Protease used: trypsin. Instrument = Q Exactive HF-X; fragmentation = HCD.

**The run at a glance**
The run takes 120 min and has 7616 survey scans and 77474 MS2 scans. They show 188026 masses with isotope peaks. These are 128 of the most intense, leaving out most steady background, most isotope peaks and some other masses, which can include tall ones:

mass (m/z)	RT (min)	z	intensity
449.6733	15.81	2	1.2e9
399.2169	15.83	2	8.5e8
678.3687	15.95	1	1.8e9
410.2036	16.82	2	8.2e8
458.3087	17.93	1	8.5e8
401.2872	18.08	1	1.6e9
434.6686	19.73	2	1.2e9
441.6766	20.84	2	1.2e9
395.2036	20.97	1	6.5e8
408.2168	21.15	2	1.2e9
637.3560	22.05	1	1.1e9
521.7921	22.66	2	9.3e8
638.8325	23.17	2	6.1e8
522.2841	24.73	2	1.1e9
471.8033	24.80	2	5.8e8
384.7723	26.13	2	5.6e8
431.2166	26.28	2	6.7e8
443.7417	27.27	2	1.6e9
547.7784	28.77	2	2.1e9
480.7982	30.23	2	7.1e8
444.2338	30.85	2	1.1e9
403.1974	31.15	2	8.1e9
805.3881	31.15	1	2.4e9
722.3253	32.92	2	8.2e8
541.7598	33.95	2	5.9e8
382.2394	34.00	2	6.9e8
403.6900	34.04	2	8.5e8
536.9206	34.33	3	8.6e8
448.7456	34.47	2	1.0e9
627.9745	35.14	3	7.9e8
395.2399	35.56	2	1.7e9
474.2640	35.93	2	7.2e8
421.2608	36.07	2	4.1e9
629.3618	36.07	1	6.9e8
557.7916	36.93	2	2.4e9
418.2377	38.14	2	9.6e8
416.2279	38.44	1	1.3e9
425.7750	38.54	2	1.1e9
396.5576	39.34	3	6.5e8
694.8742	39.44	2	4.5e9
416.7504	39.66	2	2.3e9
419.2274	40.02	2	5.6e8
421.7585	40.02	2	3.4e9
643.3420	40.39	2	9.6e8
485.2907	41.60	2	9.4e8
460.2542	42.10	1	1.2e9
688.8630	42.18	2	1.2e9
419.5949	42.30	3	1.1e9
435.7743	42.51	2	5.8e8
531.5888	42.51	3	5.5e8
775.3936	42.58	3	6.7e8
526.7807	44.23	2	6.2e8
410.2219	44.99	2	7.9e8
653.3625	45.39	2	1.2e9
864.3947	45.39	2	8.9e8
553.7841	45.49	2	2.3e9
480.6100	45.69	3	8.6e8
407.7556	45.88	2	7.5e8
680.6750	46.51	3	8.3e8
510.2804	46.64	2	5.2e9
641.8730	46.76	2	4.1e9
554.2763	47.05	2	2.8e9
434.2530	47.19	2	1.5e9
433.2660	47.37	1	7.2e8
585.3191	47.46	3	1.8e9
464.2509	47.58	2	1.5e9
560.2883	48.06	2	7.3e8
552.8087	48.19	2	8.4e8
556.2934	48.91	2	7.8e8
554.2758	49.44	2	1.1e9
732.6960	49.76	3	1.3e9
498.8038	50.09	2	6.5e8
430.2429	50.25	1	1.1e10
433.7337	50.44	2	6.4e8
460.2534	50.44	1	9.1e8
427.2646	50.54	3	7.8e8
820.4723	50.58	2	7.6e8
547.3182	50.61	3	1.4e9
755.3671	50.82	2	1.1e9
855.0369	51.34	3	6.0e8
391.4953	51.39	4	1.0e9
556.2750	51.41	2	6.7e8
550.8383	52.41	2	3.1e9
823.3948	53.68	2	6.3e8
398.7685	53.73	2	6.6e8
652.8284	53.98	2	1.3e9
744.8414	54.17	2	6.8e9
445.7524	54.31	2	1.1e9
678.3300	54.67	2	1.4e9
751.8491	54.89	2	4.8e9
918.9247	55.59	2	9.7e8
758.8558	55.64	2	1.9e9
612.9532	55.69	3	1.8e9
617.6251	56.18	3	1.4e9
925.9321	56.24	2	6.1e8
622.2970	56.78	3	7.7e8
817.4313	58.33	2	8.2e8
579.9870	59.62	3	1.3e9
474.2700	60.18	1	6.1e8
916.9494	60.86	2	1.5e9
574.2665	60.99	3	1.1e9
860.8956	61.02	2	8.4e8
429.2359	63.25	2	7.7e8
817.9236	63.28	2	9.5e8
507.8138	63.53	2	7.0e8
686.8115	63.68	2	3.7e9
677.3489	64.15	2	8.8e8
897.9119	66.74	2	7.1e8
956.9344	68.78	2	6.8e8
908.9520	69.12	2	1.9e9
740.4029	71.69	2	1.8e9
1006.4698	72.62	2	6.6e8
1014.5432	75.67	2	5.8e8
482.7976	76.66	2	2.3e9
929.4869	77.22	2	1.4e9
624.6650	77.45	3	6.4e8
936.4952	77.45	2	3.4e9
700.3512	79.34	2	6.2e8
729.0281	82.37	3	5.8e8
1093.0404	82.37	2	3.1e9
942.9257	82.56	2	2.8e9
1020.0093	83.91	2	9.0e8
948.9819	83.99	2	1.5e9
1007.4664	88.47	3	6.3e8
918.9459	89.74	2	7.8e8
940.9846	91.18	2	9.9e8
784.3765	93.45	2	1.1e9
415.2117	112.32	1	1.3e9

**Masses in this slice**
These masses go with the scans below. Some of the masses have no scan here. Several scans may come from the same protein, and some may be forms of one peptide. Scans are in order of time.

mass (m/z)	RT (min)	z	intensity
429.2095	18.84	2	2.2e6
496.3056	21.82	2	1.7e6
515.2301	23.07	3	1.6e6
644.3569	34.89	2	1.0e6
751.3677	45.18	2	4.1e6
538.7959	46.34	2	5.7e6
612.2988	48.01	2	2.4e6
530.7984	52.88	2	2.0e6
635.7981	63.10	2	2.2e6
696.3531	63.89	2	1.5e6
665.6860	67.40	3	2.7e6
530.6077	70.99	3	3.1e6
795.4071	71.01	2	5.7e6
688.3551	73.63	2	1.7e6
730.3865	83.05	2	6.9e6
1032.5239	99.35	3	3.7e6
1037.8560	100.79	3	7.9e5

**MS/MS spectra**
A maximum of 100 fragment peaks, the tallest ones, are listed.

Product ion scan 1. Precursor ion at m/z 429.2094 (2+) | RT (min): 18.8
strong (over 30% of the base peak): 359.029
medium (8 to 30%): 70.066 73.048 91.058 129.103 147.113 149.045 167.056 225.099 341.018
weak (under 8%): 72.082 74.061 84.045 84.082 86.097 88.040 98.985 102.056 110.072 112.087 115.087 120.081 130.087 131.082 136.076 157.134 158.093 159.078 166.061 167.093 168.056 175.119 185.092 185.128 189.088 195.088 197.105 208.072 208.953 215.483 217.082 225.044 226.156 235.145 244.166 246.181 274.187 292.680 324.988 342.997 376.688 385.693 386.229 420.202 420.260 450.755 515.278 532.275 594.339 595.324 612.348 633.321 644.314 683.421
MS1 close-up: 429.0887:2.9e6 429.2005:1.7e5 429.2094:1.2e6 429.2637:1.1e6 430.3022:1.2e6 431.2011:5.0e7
Labelled peaks:
  175.12 y1
  532.28 y4
  633.32 y5
  385.69 y6²⁺
  225.10 b2
  158.09 y1-NH3
  376.69 y6-H2O²⁺
  197.11 a2
  420.20 prec-H2O²⁺
  74.06 imm T
  84.05 imm E-H2O
  86.10 imm L/I
  88.04 imm D
  102.06 imm E
  110.07 imm H
  112.09 imm R-NH3
Putative peptide: SHTDLER (about even, 50%)

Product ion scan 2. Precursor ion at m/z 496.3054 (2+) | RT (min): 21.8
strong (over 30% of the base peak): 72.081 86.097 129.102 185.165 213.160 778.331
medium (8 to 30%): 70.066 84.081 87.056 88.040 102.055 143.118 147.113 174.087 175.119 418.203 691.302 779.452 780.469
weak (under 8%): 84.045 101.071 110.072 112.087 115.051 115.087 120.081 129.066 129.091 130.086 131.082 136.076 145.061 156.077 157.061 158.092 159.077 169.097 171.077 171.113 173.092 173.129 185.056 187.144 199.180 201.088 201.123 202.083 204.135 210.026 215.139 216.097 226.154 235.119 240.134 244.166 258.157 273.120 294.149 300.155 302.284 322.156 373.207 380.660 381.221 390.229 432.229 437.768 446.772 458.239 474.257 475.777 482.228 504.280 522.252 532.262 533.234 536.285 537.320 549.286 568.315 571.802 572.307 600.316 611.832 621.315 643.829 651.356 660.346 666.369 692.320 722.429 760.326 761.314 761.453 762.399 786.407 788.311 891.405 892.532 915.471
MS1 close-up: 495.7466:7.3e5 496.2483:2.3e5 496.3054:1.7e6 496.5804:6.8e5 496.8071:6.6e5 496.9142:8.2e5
Labelled peaks:
  147.11 y1
  381.22 y3
  537.32 y4
  666.37 y5
  779.45 y6
  390.23 y6²⁺
  892.53 y7
  446.77 y7²⁺
  213.16 b2
  129.10 y1-H2O
  130.09 y1-NH3
  437.77 y7-H2O²⁺
  185.17 a2
  235.12 internal-PH
  70.07 imm P
  72.08 imm V
  84.05 imm E-H2O
  84.08 imm K-NH3
  86.10 imm L/I
  102.06 imm E
  110.07 imm H
  112.09 imm R-NH3
Putative peptide: VIIERPHK (almost certain, 98%)

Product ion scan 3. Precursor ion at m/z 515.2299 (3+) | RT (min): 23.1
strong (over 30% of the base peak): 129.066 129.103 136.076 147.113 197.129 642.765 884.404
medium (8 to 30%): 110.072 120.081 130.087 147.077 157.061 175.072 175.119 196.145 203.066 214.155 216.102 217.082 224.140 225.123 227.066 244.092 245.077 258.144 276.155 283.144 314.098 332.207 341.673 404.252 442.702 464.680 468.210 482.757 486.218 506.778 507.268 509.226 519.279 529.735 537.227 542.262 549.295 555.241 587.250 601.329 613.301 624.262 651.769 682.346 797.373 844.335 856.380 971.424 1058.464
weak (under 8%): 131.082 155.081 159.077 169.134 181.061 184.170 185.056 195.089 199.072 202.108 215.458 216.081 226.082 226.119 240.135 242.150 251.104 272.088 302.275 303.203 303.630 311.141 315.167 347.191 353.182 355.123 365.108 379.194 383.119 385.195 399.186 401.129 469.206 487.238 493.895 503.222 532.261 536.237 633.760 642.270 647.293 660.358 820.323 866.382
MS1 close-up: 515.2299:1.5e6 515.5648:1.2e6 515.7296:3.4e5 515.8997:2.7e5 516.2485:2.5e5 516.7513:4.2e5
Labelled peaks:
  147.11 y1
  276.16 y2
  404.25 y3
  519.28 y4
  682.35 y5
  341.67 y5²⁺
  797.37 y6
  399.19 y6²⁺
  884.40 y7
  442.70 y7²⁺
  971.42 y8
  1058.46 y9
  529.74 y9²⁺
  587.25 y10²⁺
  651.77 y11²⁺
  242.15 b2
  486.22 b4
  129.10 y1-H2O
  130.09 y1-NH3
  258.14 y2-H2O
  866.38 y7-H2O
  642.77 y11-H2O²⁺
  224.14 b2-H2O
  225.12 b2-NH3
  353.18 b3-H2O
  468.21 b4-H2O
  555.24 b5-H2O
  642.27 b6-H2O
  844.34 b8-H2O
  214.16 a2
  509.23 prec-H2O³⁺
  147.08 internal-SS-CO
  157.06 internal-SS-H2O
  175.07 internal-SS
  185.06 internal-DS-H2O
  203.07 internal-DS
  217.08 internal-ED-CO
  227.07 internal-ED-H2O
  245.08 internal-ED
  536.24 internal-YDKE
  136.08 imm Y
Putative peptide: QIEDSSSDYDKEK (almost certain, 99%)

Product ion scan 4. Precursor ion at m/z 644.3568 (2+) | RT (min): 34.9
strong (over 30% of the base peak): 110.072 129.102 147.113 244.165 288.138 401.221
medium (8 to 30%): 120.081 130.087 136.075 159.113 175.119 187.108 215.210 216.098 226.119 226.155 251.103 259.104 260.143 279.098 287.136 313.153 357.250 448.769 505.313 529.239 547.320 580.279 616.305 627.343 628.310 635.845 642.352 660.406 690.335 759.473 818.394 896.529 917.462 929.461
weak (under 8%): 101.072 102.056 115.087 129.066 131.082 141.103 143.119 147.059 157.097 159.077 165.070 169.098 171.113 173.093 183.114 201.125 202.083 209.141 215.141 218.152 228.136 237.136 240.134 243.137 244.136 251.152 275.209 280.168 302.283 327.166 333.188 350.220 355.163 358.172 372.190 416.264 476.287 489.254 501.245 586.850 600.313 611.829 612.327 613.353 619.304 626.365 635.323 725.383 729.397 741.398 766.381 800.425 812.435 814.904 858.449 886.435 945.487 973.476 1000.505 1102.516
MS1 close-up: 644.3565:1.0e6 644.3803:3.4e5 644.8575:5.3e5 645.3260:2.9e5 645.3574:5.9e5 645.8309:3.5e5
Labelled peaks: none
Putative peptide: unidentified

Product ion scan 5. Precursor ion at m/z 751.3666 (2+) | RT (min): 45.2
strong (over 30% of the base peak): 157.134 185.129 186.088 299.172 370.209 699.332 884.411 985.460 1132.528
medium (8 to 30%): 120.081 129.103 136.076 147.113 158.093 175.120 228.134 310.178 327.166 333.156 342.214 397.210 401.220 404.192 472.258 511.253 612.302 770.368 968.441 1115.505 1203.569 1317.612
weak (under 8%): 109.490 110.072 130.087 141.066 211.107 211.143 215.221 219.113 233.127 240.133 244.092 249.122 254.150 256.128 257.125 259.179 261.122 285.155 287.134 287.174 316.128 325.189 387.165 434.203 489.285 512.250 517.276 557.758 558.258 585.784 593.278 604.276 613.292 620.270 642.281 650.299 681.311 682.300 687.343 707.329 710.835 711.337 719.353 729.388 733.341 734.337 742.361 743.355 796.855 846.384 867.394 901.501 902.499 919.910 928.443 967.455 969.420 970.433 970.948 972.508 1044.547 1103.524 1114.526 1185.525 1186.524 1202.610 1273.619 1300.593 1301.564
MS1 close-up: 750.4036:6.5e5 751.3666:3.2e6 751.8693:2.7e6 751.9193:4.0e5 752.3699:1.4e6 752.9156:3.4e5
Labelled peaks:
  147.11 y1
  310.18 y2
  397.21 y3
  511.25 y4
  612.30 y5
  699.33 y6
  770.37 y7
  884.41 y8
  985.46 y9
  1132.53 y10
  1203.57 y11
  1317.61 y12
  185.13 b2
  299.17 b3
  370.21 b4
  517.28 b5
  129.10 y1-H2O
  130.09 y1-NH3
  682.30 y6-NH3
  867.39 y8-NH3
  967.46 y9-H2O
  968.44 y9-NH3
  1114.53 y10-H2O
  1115.51 y10-NH3
  557.76 y10-H2O²⁺
  558.26 y10-NH3²⁺
  593.28 y11-H2O²⁺
  1300.59 y12-NH3
  650.30 y12-H2O²⁺
  157.13 a2
  342.21 a4
  489.29 a5
  742.36 prec-H2O²⁺
  158.09 internal-NA-CO
  186.09 internal-NA
  219.11 internal-AF
  228.13 internal-LN
  249.12 internal-FT
  287.13 internal-TNA
  333.16 internal-NAF
  434.20 internal-NAFT
  120.08 imm F
  136.08 imm Y
Putative peptide: ALNAFTNASTNSYK (almost certain, 99%)

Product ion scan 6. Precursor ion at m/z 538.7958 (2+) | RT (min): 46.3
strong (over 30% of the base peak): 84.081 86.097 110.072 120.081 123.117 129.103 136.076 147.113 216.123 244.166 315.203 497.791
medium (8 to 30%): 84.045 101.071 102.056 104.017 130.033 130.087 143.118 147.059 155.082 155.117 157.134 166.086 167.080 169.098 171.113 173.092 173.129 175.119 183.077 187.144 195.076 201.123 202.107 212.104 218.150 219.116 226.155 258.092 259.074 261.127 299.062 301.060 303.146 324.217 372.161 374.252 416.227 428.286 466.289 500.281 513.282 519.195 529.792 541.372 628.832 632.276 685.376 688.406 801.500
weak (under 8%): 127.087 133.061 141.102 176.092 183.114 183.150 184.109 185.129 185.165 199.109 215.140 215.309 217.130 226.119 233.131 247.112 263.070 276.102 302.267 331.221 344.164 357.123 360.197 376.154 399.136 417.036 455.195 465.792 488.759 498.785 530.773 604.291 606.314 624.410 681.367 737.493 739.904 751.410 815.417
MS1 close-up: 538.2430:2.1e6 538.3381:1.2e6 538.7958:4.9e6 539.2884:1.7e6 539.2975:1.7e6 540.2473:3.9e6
Labelled peaks:
  147.11 y1
  244.17 y2
  315.20 y3
  428.29 y4
  541.37 y5
  688.41 y6
  276.10 b2
  129.10 y1-H2O
  130.09 y1-NH3
  226.16 y2-H2O
  624.41 y6-CH4SO
  737.49 y7-CH4SO
  212.10 b2-CH4SO
  258.09 b2-H2O
  259.07 b2-NH3
  372.16 b3-NH3
  519.20 b4-NH3
  632.28 b5-NH3
  815.42 b7-H2O
  101.07 a1
  529.79 prec-H2O²⁺
  84.05 imm Q-NH3
  84.08 imm K-NH3
  86.10 imm L/I
Putative peptide: QM(ox)IM(ox)ILAPK (almost certain, 99%)

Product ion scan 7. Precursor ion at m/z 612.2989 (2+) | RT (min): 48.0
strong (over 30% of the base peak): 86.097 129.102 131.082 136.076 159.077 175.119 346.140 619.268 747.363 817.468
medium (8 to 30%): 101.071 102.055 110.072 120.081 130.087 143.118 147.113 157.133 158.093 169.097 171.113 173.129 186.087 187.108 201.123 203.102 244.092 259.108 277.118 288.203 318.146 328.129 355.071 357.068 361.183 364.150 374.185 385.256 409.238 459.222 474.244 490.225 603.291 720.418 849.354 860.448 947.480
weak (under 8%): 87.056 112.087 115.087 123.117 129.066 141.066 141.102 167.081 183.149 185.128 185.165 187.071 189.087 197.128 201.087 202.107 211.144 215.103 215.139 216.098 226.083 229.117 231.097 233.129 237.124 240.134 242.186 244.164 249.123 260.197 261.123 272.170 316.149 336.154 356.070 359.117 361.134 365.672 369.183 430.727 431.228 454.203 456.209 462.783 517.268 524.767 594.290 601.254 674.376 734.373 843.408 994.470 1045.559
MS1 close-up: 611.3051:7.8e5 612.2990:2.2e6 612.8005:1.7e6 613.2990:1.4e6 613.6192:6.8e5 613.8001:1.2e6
Labelled peaks: none
Putative peptide: no reliable match

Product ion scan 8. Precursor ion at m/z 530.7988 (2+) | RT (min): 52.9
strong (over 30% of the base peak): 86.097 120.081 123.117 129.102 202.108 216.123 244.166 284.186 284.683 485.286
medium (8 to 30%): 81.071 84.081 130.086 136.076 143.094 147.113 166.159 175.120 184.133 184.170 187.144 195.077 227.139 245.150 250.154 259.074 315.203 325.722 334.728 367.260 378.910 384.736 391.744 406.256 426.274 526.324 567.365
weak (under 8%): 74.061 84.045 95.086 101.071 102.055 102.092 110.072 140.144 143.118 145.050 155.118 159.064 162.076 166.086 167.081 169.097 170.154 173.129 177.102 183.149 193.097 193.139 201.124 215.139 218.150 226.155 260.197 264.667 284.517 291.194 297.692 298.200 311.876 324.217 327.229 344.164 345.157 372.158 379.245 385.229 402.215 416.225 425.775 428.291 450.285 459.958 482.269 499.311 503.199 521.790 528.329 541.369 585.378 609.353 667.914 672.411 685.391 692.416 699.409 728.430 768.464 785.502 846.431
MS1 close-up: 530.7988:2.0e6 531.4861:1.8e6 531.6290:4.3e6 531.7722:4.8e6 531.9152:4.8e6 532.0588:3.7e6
Relative to scan 6, the neutral mass is about 15.99 Da lighter. The peaks in common include scan 6's y1, y2, y3, y4 and y5. Moved by the same mass: that scan's y6 to 672.41.
Labelled peaks:
  147.11 y1
  244.17 y2
  315.20 y3
  428.29 y4
  541.37 y5
  672.41 y6
  785.50 y7
  129.10 y1-H2O
  130.09 y1-NH3
  226.16 y2-H2O
  227.14 y2-NH3
  768.46 y7-NH3
  384.74 y7-NH3²⁺
  259.07 b2-NH3
  372.16 b3-NH3
  503.20 b4-NH3
  101.07 a1
  521.79 prec-H2O²⁺
  84.05 imm Q-NH3
  84.08 imm K-NH3
  86.10 imm L/I
Putative peptide: QM(ox)IMILAPK (almost certain, 99%)

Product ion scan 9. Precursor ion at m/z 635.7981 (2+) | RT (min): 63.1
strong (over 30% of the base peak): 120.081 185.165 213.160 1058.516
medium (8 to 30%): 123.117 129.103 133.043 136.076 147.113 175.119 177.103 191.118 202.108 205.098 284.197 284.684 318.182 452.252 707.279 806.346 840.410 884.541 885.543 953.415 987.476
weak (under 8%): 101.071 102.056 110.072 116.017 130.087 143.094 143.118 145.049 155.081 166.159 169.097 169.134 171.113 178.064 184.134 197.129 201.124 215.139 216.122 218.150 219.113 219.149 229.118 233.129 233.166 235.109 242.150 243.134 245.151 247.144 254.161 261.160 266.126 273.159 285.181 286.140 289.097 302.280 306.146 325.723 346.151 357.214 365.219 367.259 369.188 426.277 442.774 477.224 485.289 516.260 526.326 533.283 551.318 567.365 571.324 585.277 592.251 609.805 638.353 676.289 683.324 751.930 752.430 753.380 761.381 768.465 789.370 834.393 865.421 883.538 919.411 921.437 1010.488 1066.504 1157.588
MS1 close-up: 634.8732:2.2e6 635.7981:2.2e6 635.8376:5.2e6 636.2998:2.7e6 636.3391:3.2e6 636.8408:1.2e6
Labelled peaks:
  175.12 y1
  477.22 y3
  592.25 y4
  707.28 y5
  806.35 y6
  953.42 y7
  1066.50 y8
  205.10 b2
  318.18 b3
  177.10 a2
  101.07 imm Q
  120.08 imm F
Putative peptide: GFIFVDDQC(pam)R (more likely than not, 75%)

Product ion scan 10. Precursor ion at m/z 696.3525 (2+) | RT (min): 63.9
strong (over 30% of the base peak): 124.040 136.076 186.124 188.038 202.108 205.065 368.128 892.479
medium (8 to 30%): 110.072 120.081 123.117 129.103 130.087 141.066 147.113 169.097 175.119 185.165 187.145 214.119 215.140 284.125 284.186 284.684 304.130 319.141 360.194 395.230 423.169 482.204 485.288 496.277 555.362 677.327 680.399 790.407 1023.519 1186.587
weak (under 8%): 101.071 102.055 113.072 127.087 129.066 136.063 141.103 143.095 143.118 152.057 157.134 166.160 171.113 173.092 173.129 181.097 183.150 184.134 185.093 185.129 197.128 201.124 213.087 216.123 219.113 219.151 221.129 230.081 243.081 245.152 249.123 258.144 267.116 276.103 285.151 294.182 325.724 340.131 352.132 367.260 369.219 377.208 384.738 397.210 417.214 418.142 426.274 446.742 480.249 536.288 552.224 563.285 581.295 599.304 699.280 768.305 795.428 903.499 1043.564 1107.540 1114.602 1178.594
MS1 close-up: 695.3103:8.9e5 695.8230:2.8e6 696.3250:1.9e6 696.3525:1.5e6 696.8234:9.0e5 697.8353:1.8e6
Labelled peaks:
  147.11 y1
  377.21 y3
  563.29 y4
  677.33 y5
  790.41 y6
  903.50 y7
  1107.54 y9
  1178.59 y10
  214.12 b2
  285.15 b3
  129.10 y1-H2O
  130.09 y1-NH3
  258.14 y2-H2O
  581.30 y10-NH3²⁺
  186.12 a2
  102.06 imm E
Putative peptide: NVAGM(ox)IINWTEK (highly likely, 90%)
Looks chimeric with: GM(ox)YMPDAITTFK/2 at m/z 695.82, with b2 205.07, y2 294.18, b3 368.13, y3 395.23, y4 496.28, y6 680.40, y7 795.43, y8 892.48, y9 1023.52, y10 1186.59

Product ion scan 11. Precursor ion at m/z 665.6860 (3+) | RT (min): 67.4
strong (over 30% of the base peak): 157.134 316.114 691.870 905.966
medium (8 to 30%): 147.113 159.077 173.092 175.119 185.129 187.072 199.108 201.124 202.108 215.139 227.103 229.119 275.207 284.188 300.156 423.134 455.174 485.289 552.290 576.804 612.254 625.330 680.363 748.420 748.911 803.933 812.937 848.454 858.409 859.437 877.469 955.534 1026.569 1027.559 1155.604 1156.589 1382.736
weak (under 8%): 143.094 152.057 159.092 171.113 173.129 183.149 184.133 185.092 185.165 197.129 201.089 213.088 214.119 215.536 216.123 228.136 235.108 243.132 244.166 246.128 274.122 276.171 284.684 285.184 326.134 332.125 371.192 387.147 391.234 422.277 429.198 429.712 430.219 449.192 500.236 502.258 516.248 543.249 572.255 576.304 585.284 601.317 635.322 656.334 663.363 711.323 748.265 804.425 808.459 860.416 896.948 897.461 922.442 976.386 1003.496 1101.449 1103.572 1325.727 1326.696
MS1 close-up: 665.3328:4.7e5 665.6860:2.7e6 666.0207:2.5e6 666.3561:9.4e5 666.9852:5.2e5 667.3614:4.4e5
Labelled peaks:
  147.11 y1
  275.21 y2
  1325.73 y11
  663.36 y11²⁺
  1382.74 y12
  691.87 y12²⁺
  748.42 y13²⁺
  201.09 b2
  429.20 b4
  500.24 b5
  173.09 a2
Putative peptide: AEIDALGGFDKLM(ox)ETLKK (more likely than not, 80%)

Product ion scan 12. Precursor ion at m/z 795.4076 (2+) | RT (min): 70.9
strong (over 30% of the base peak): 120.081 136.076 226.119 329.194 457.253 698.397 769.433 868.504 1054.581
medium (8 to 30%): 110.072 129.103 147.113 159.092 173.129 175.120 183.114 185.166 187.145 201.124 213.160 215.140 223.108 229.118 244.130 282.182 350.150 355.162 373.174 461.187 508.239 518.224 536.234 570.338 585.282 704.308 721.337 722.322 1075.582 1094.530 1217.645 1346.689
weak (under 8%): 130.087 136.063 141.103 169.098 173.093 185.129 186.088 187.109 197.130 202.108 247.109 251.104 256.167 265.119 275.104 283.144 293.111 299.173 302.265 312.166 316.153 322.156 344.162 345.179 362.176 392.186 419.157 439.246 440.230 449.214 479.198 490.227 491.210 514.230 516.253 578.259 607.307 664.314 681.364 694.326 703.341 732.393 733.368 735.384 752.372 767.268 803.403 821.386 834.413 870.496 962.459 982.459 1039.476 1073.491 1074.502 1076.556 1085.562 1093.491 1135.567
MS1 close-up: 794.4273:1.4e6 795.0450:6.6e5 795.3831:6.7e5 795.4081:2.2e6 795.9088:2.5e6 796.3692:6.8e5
Labelled peaks:
  175.12 y1
  329.19 y3
  457.25 y4
  570.34 y5
  698.40 y6
  769.43 y7
  868.50 y8
  1054.58 y9
  1217.65 y10
  1346.69 y11
  244.13 b3
  373.17 b4
  536.23 b5
  722.32 b6
  821.39 b7
  312.17 y3-NH3
  439.25 y4-H2O
  440.23 y4-NH3
  681.36 y6-NH3
  226.12 b3-H2O
  355.16 b4-H2O
  518.22 b5-H2O
  704.31 b6-H2O
  345.18 a4
  508.24 a5
  694.33 a6
  169.10 internal-SV-H2O
  187.11 internal-SV
  201.12 internal-VE-CO
  229.12 internal-VE
  299.17 internal-VAQ
  316.15 internal-SVE
  322.16 internal-YW-CO
  350.15 internal-YW
  392.19 internal-VEY
  578.26 internal-VEYW
  136.08 imm Y
  159.09 imm W
Putative peptide: GSVEYWVAQIQPGR (almost certain, 99%)

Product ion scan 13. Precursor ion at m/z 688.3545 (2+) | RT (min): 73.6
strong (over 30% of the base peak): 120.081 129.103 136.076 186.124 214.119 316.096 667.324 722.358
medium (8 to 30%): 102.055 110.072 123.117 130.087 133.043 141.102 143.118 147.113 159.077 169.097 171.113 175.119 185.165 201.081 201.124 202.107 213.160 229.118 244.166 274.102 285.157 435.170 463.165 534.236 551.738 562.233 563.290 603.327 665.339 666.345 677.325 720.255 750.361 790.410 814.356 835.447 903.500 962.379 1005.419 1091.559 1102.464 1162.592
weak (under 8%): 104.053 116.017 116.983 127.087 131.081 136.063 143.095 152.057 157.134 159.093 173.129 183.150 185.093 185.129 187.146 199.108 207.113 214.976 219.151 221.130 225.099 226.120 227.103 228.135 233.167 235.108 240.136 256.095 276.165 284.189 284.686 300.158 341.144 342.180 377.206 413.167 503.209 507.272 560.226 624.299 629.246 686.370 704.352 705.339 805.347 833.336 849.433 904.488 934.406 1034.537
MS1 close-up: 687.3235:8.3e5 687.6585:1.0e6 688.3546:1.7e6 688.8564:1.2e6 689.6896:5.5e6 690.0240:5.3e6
Compared with scan 10, this peptide measures about 16.00 Da lighter. The peaks in common include that scan's b2, b3, y1, y3, y4, y5, y6 and y7. Moved by the same mass: that scan's y9 to 1091.56, y10 to 1162.59.
Labelled peaks:
  147.11 y1
  377.21 y3
  563.29 y4
  677.33 y5
  790.41 y6
  903.50 y7
  1034.54 y8
  1091.56 y9
  1162.59 y10
  214.12 b2
  285.16 b3
  342.18 b4
  129.10 y1-H2O
  130.09 y1-NH3
  186.12 a2
  228.14 internal-VAG
  102.06 imm E
  104.05 imm M
  159.09 imm W
Putative peptide: NVAGMIINWTEK (almost certain, 99%)

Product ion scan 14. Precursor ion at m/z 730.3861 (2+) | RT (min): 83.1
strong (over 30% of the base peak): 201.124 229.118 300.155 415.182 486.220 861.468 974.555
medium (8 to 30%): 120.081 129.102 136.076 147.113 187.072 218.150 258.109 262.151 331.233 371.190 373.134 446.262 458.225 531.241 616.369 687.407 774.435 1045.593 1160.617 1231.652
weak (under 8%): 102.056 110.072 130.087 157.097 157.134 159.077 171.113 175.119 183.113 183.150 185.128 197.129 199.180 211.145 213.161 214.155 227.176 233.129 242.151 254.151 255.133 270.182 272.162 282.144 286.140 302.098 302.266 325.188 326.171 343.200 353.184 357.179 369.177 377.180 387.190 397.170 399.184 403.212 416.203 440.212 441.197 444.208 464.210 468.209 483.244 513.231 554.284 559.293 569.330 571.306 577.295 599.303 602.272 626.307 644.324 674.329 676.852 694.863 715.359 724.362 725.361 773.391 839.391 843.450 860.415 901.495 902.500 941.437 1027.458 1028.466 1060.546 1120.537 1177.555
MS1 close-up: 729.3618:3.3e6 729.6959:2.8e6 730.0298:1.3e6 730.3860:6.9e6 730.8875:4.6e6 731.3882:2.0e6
Labelled peaks: none
Putative peptide: not identified

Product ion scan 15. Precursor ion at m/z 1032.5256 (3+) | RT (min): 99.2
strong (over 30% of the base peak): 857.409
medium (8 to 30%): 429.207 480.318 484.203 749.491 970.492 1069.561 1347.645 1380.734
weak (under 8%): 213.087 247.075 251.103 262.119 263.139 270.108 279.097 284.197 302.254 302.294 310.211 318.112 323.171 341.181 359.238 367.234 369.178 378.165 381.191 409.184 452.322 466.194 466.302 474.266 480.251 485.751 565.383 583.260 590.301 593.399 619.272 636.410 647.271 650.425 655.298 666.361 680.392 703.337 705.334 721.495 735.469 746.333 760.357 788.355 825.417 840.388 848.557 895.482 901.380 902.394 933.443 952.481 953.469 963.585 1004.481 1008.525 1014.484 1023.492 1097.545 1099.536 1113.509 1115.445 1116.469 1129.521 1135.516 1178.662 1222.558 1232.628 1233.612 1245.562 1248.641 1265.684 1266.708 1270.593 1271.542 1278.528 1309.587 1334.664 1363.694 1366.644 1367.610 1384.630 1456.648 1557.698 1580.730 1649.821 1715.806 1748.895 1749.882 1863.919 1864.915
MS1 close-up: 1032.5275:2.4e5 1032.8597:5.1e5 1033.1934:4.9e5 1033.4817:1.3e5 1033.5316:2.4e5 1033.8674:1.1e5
Labelled peaks:
  359.24 y3
  474.27 y4
  703.34 y6
  760.36 y7
  857.41 y8
  429.21 y8²⁺
  970.49 y9
  485.75 y9²⁺
  1069.56 y10
  1232.63 y11
  1347.65 y12
  1715.81 y16
  284.20 b3
  480.32 b5
  593.40 b6
  650.43 b7
  749.49 b8
  848.56 b9
  963.59 b10
  1178.66 b12
  1380.73 b14
  1649.82 b17
  1748.90 b18
  1863.92 b19
  840.39 y8-NH3
  952.48 y9-H2O
  953.47 y9-NH3
  1363.69 b14-NH3
  452.32 a5
  721.50 a8
  213.09 internal-DP
  251.10 internal-DY-CO
  263.14 internal-YV
  270.11 internal-PDG
  279.10 internal-DY
  310.21 internal-IPV
  367.23 internal-GIPV
  369.18 internal-PDGV
  378.17 internal-VDY
  466.30 internal-PVIGV
  484.20 internal-PDGVD
  1864.92 b19 13C
Putative peptide: LGIPVIGVVDTNSDPDGVDYVIPGNDDAIR (almost certain, 99%)

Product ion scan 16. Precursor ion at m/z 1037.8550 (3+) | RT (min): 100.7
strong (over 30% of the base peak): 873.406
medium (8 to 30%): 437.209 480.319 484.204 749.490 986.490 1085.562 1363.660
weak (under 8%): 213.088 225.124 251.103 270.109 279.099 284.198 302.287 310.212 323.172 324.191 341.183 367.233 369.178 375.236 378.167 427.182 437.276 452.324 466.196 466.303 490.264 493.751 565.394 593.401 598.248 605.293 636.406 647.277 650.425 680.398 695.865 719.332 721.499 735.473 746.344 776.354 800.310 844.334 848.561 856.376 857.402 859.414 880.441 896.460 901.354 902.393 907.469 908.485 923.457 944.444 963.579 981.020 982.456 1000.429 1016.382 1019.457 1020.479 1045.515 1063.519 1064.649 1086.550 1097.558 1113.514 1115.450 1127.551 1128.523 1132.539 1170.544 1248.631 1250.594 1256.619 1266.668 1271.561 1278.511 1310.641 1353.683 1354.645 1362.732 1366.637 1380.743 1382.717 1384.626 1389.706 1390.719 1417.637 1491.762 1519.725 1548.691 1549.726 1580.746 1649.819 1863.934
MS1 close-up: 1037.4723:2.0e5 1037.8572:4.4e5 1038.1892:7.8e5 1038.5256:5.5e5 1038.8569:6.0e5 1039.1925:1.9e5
Labelled peaks: none
Putative peptide: no peptide assigned

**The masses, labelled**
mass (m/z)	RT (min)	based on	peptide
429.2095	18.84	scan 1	SHTDLER (uncertain)
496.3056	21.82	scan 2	VIIERPHK
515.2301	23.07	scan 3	QIEDSSSDYDKEK
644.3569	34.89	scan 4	not assigned
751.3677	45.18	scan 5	ALNAFTNASTNSYK
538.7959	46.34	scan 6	QM(ox)IM(ox)ILAPK
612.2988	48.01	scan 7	not assigned
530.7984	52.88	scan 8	QM(ox)IMILAPK
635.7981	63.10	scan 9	GFIFVDDQC(pam)R (uncertain)
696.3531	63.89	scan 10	NVAGM(ox)IINWTEK
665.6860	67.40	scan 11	AEIDALGGFDKLM(ox)ETLKK (uncertain)
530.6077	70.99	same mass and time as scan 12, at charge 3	GSVEYWVAQIQPGR
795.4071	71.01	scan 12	GSVEYWVAQIQPGR
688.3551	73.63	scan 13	NVAGMIINWTEK
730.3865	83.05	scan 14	not assigned
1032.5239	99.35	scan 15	LGIPVIGVVDTNSDPDGVDYVIPGNDDAIR
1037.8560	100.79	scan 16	not assigned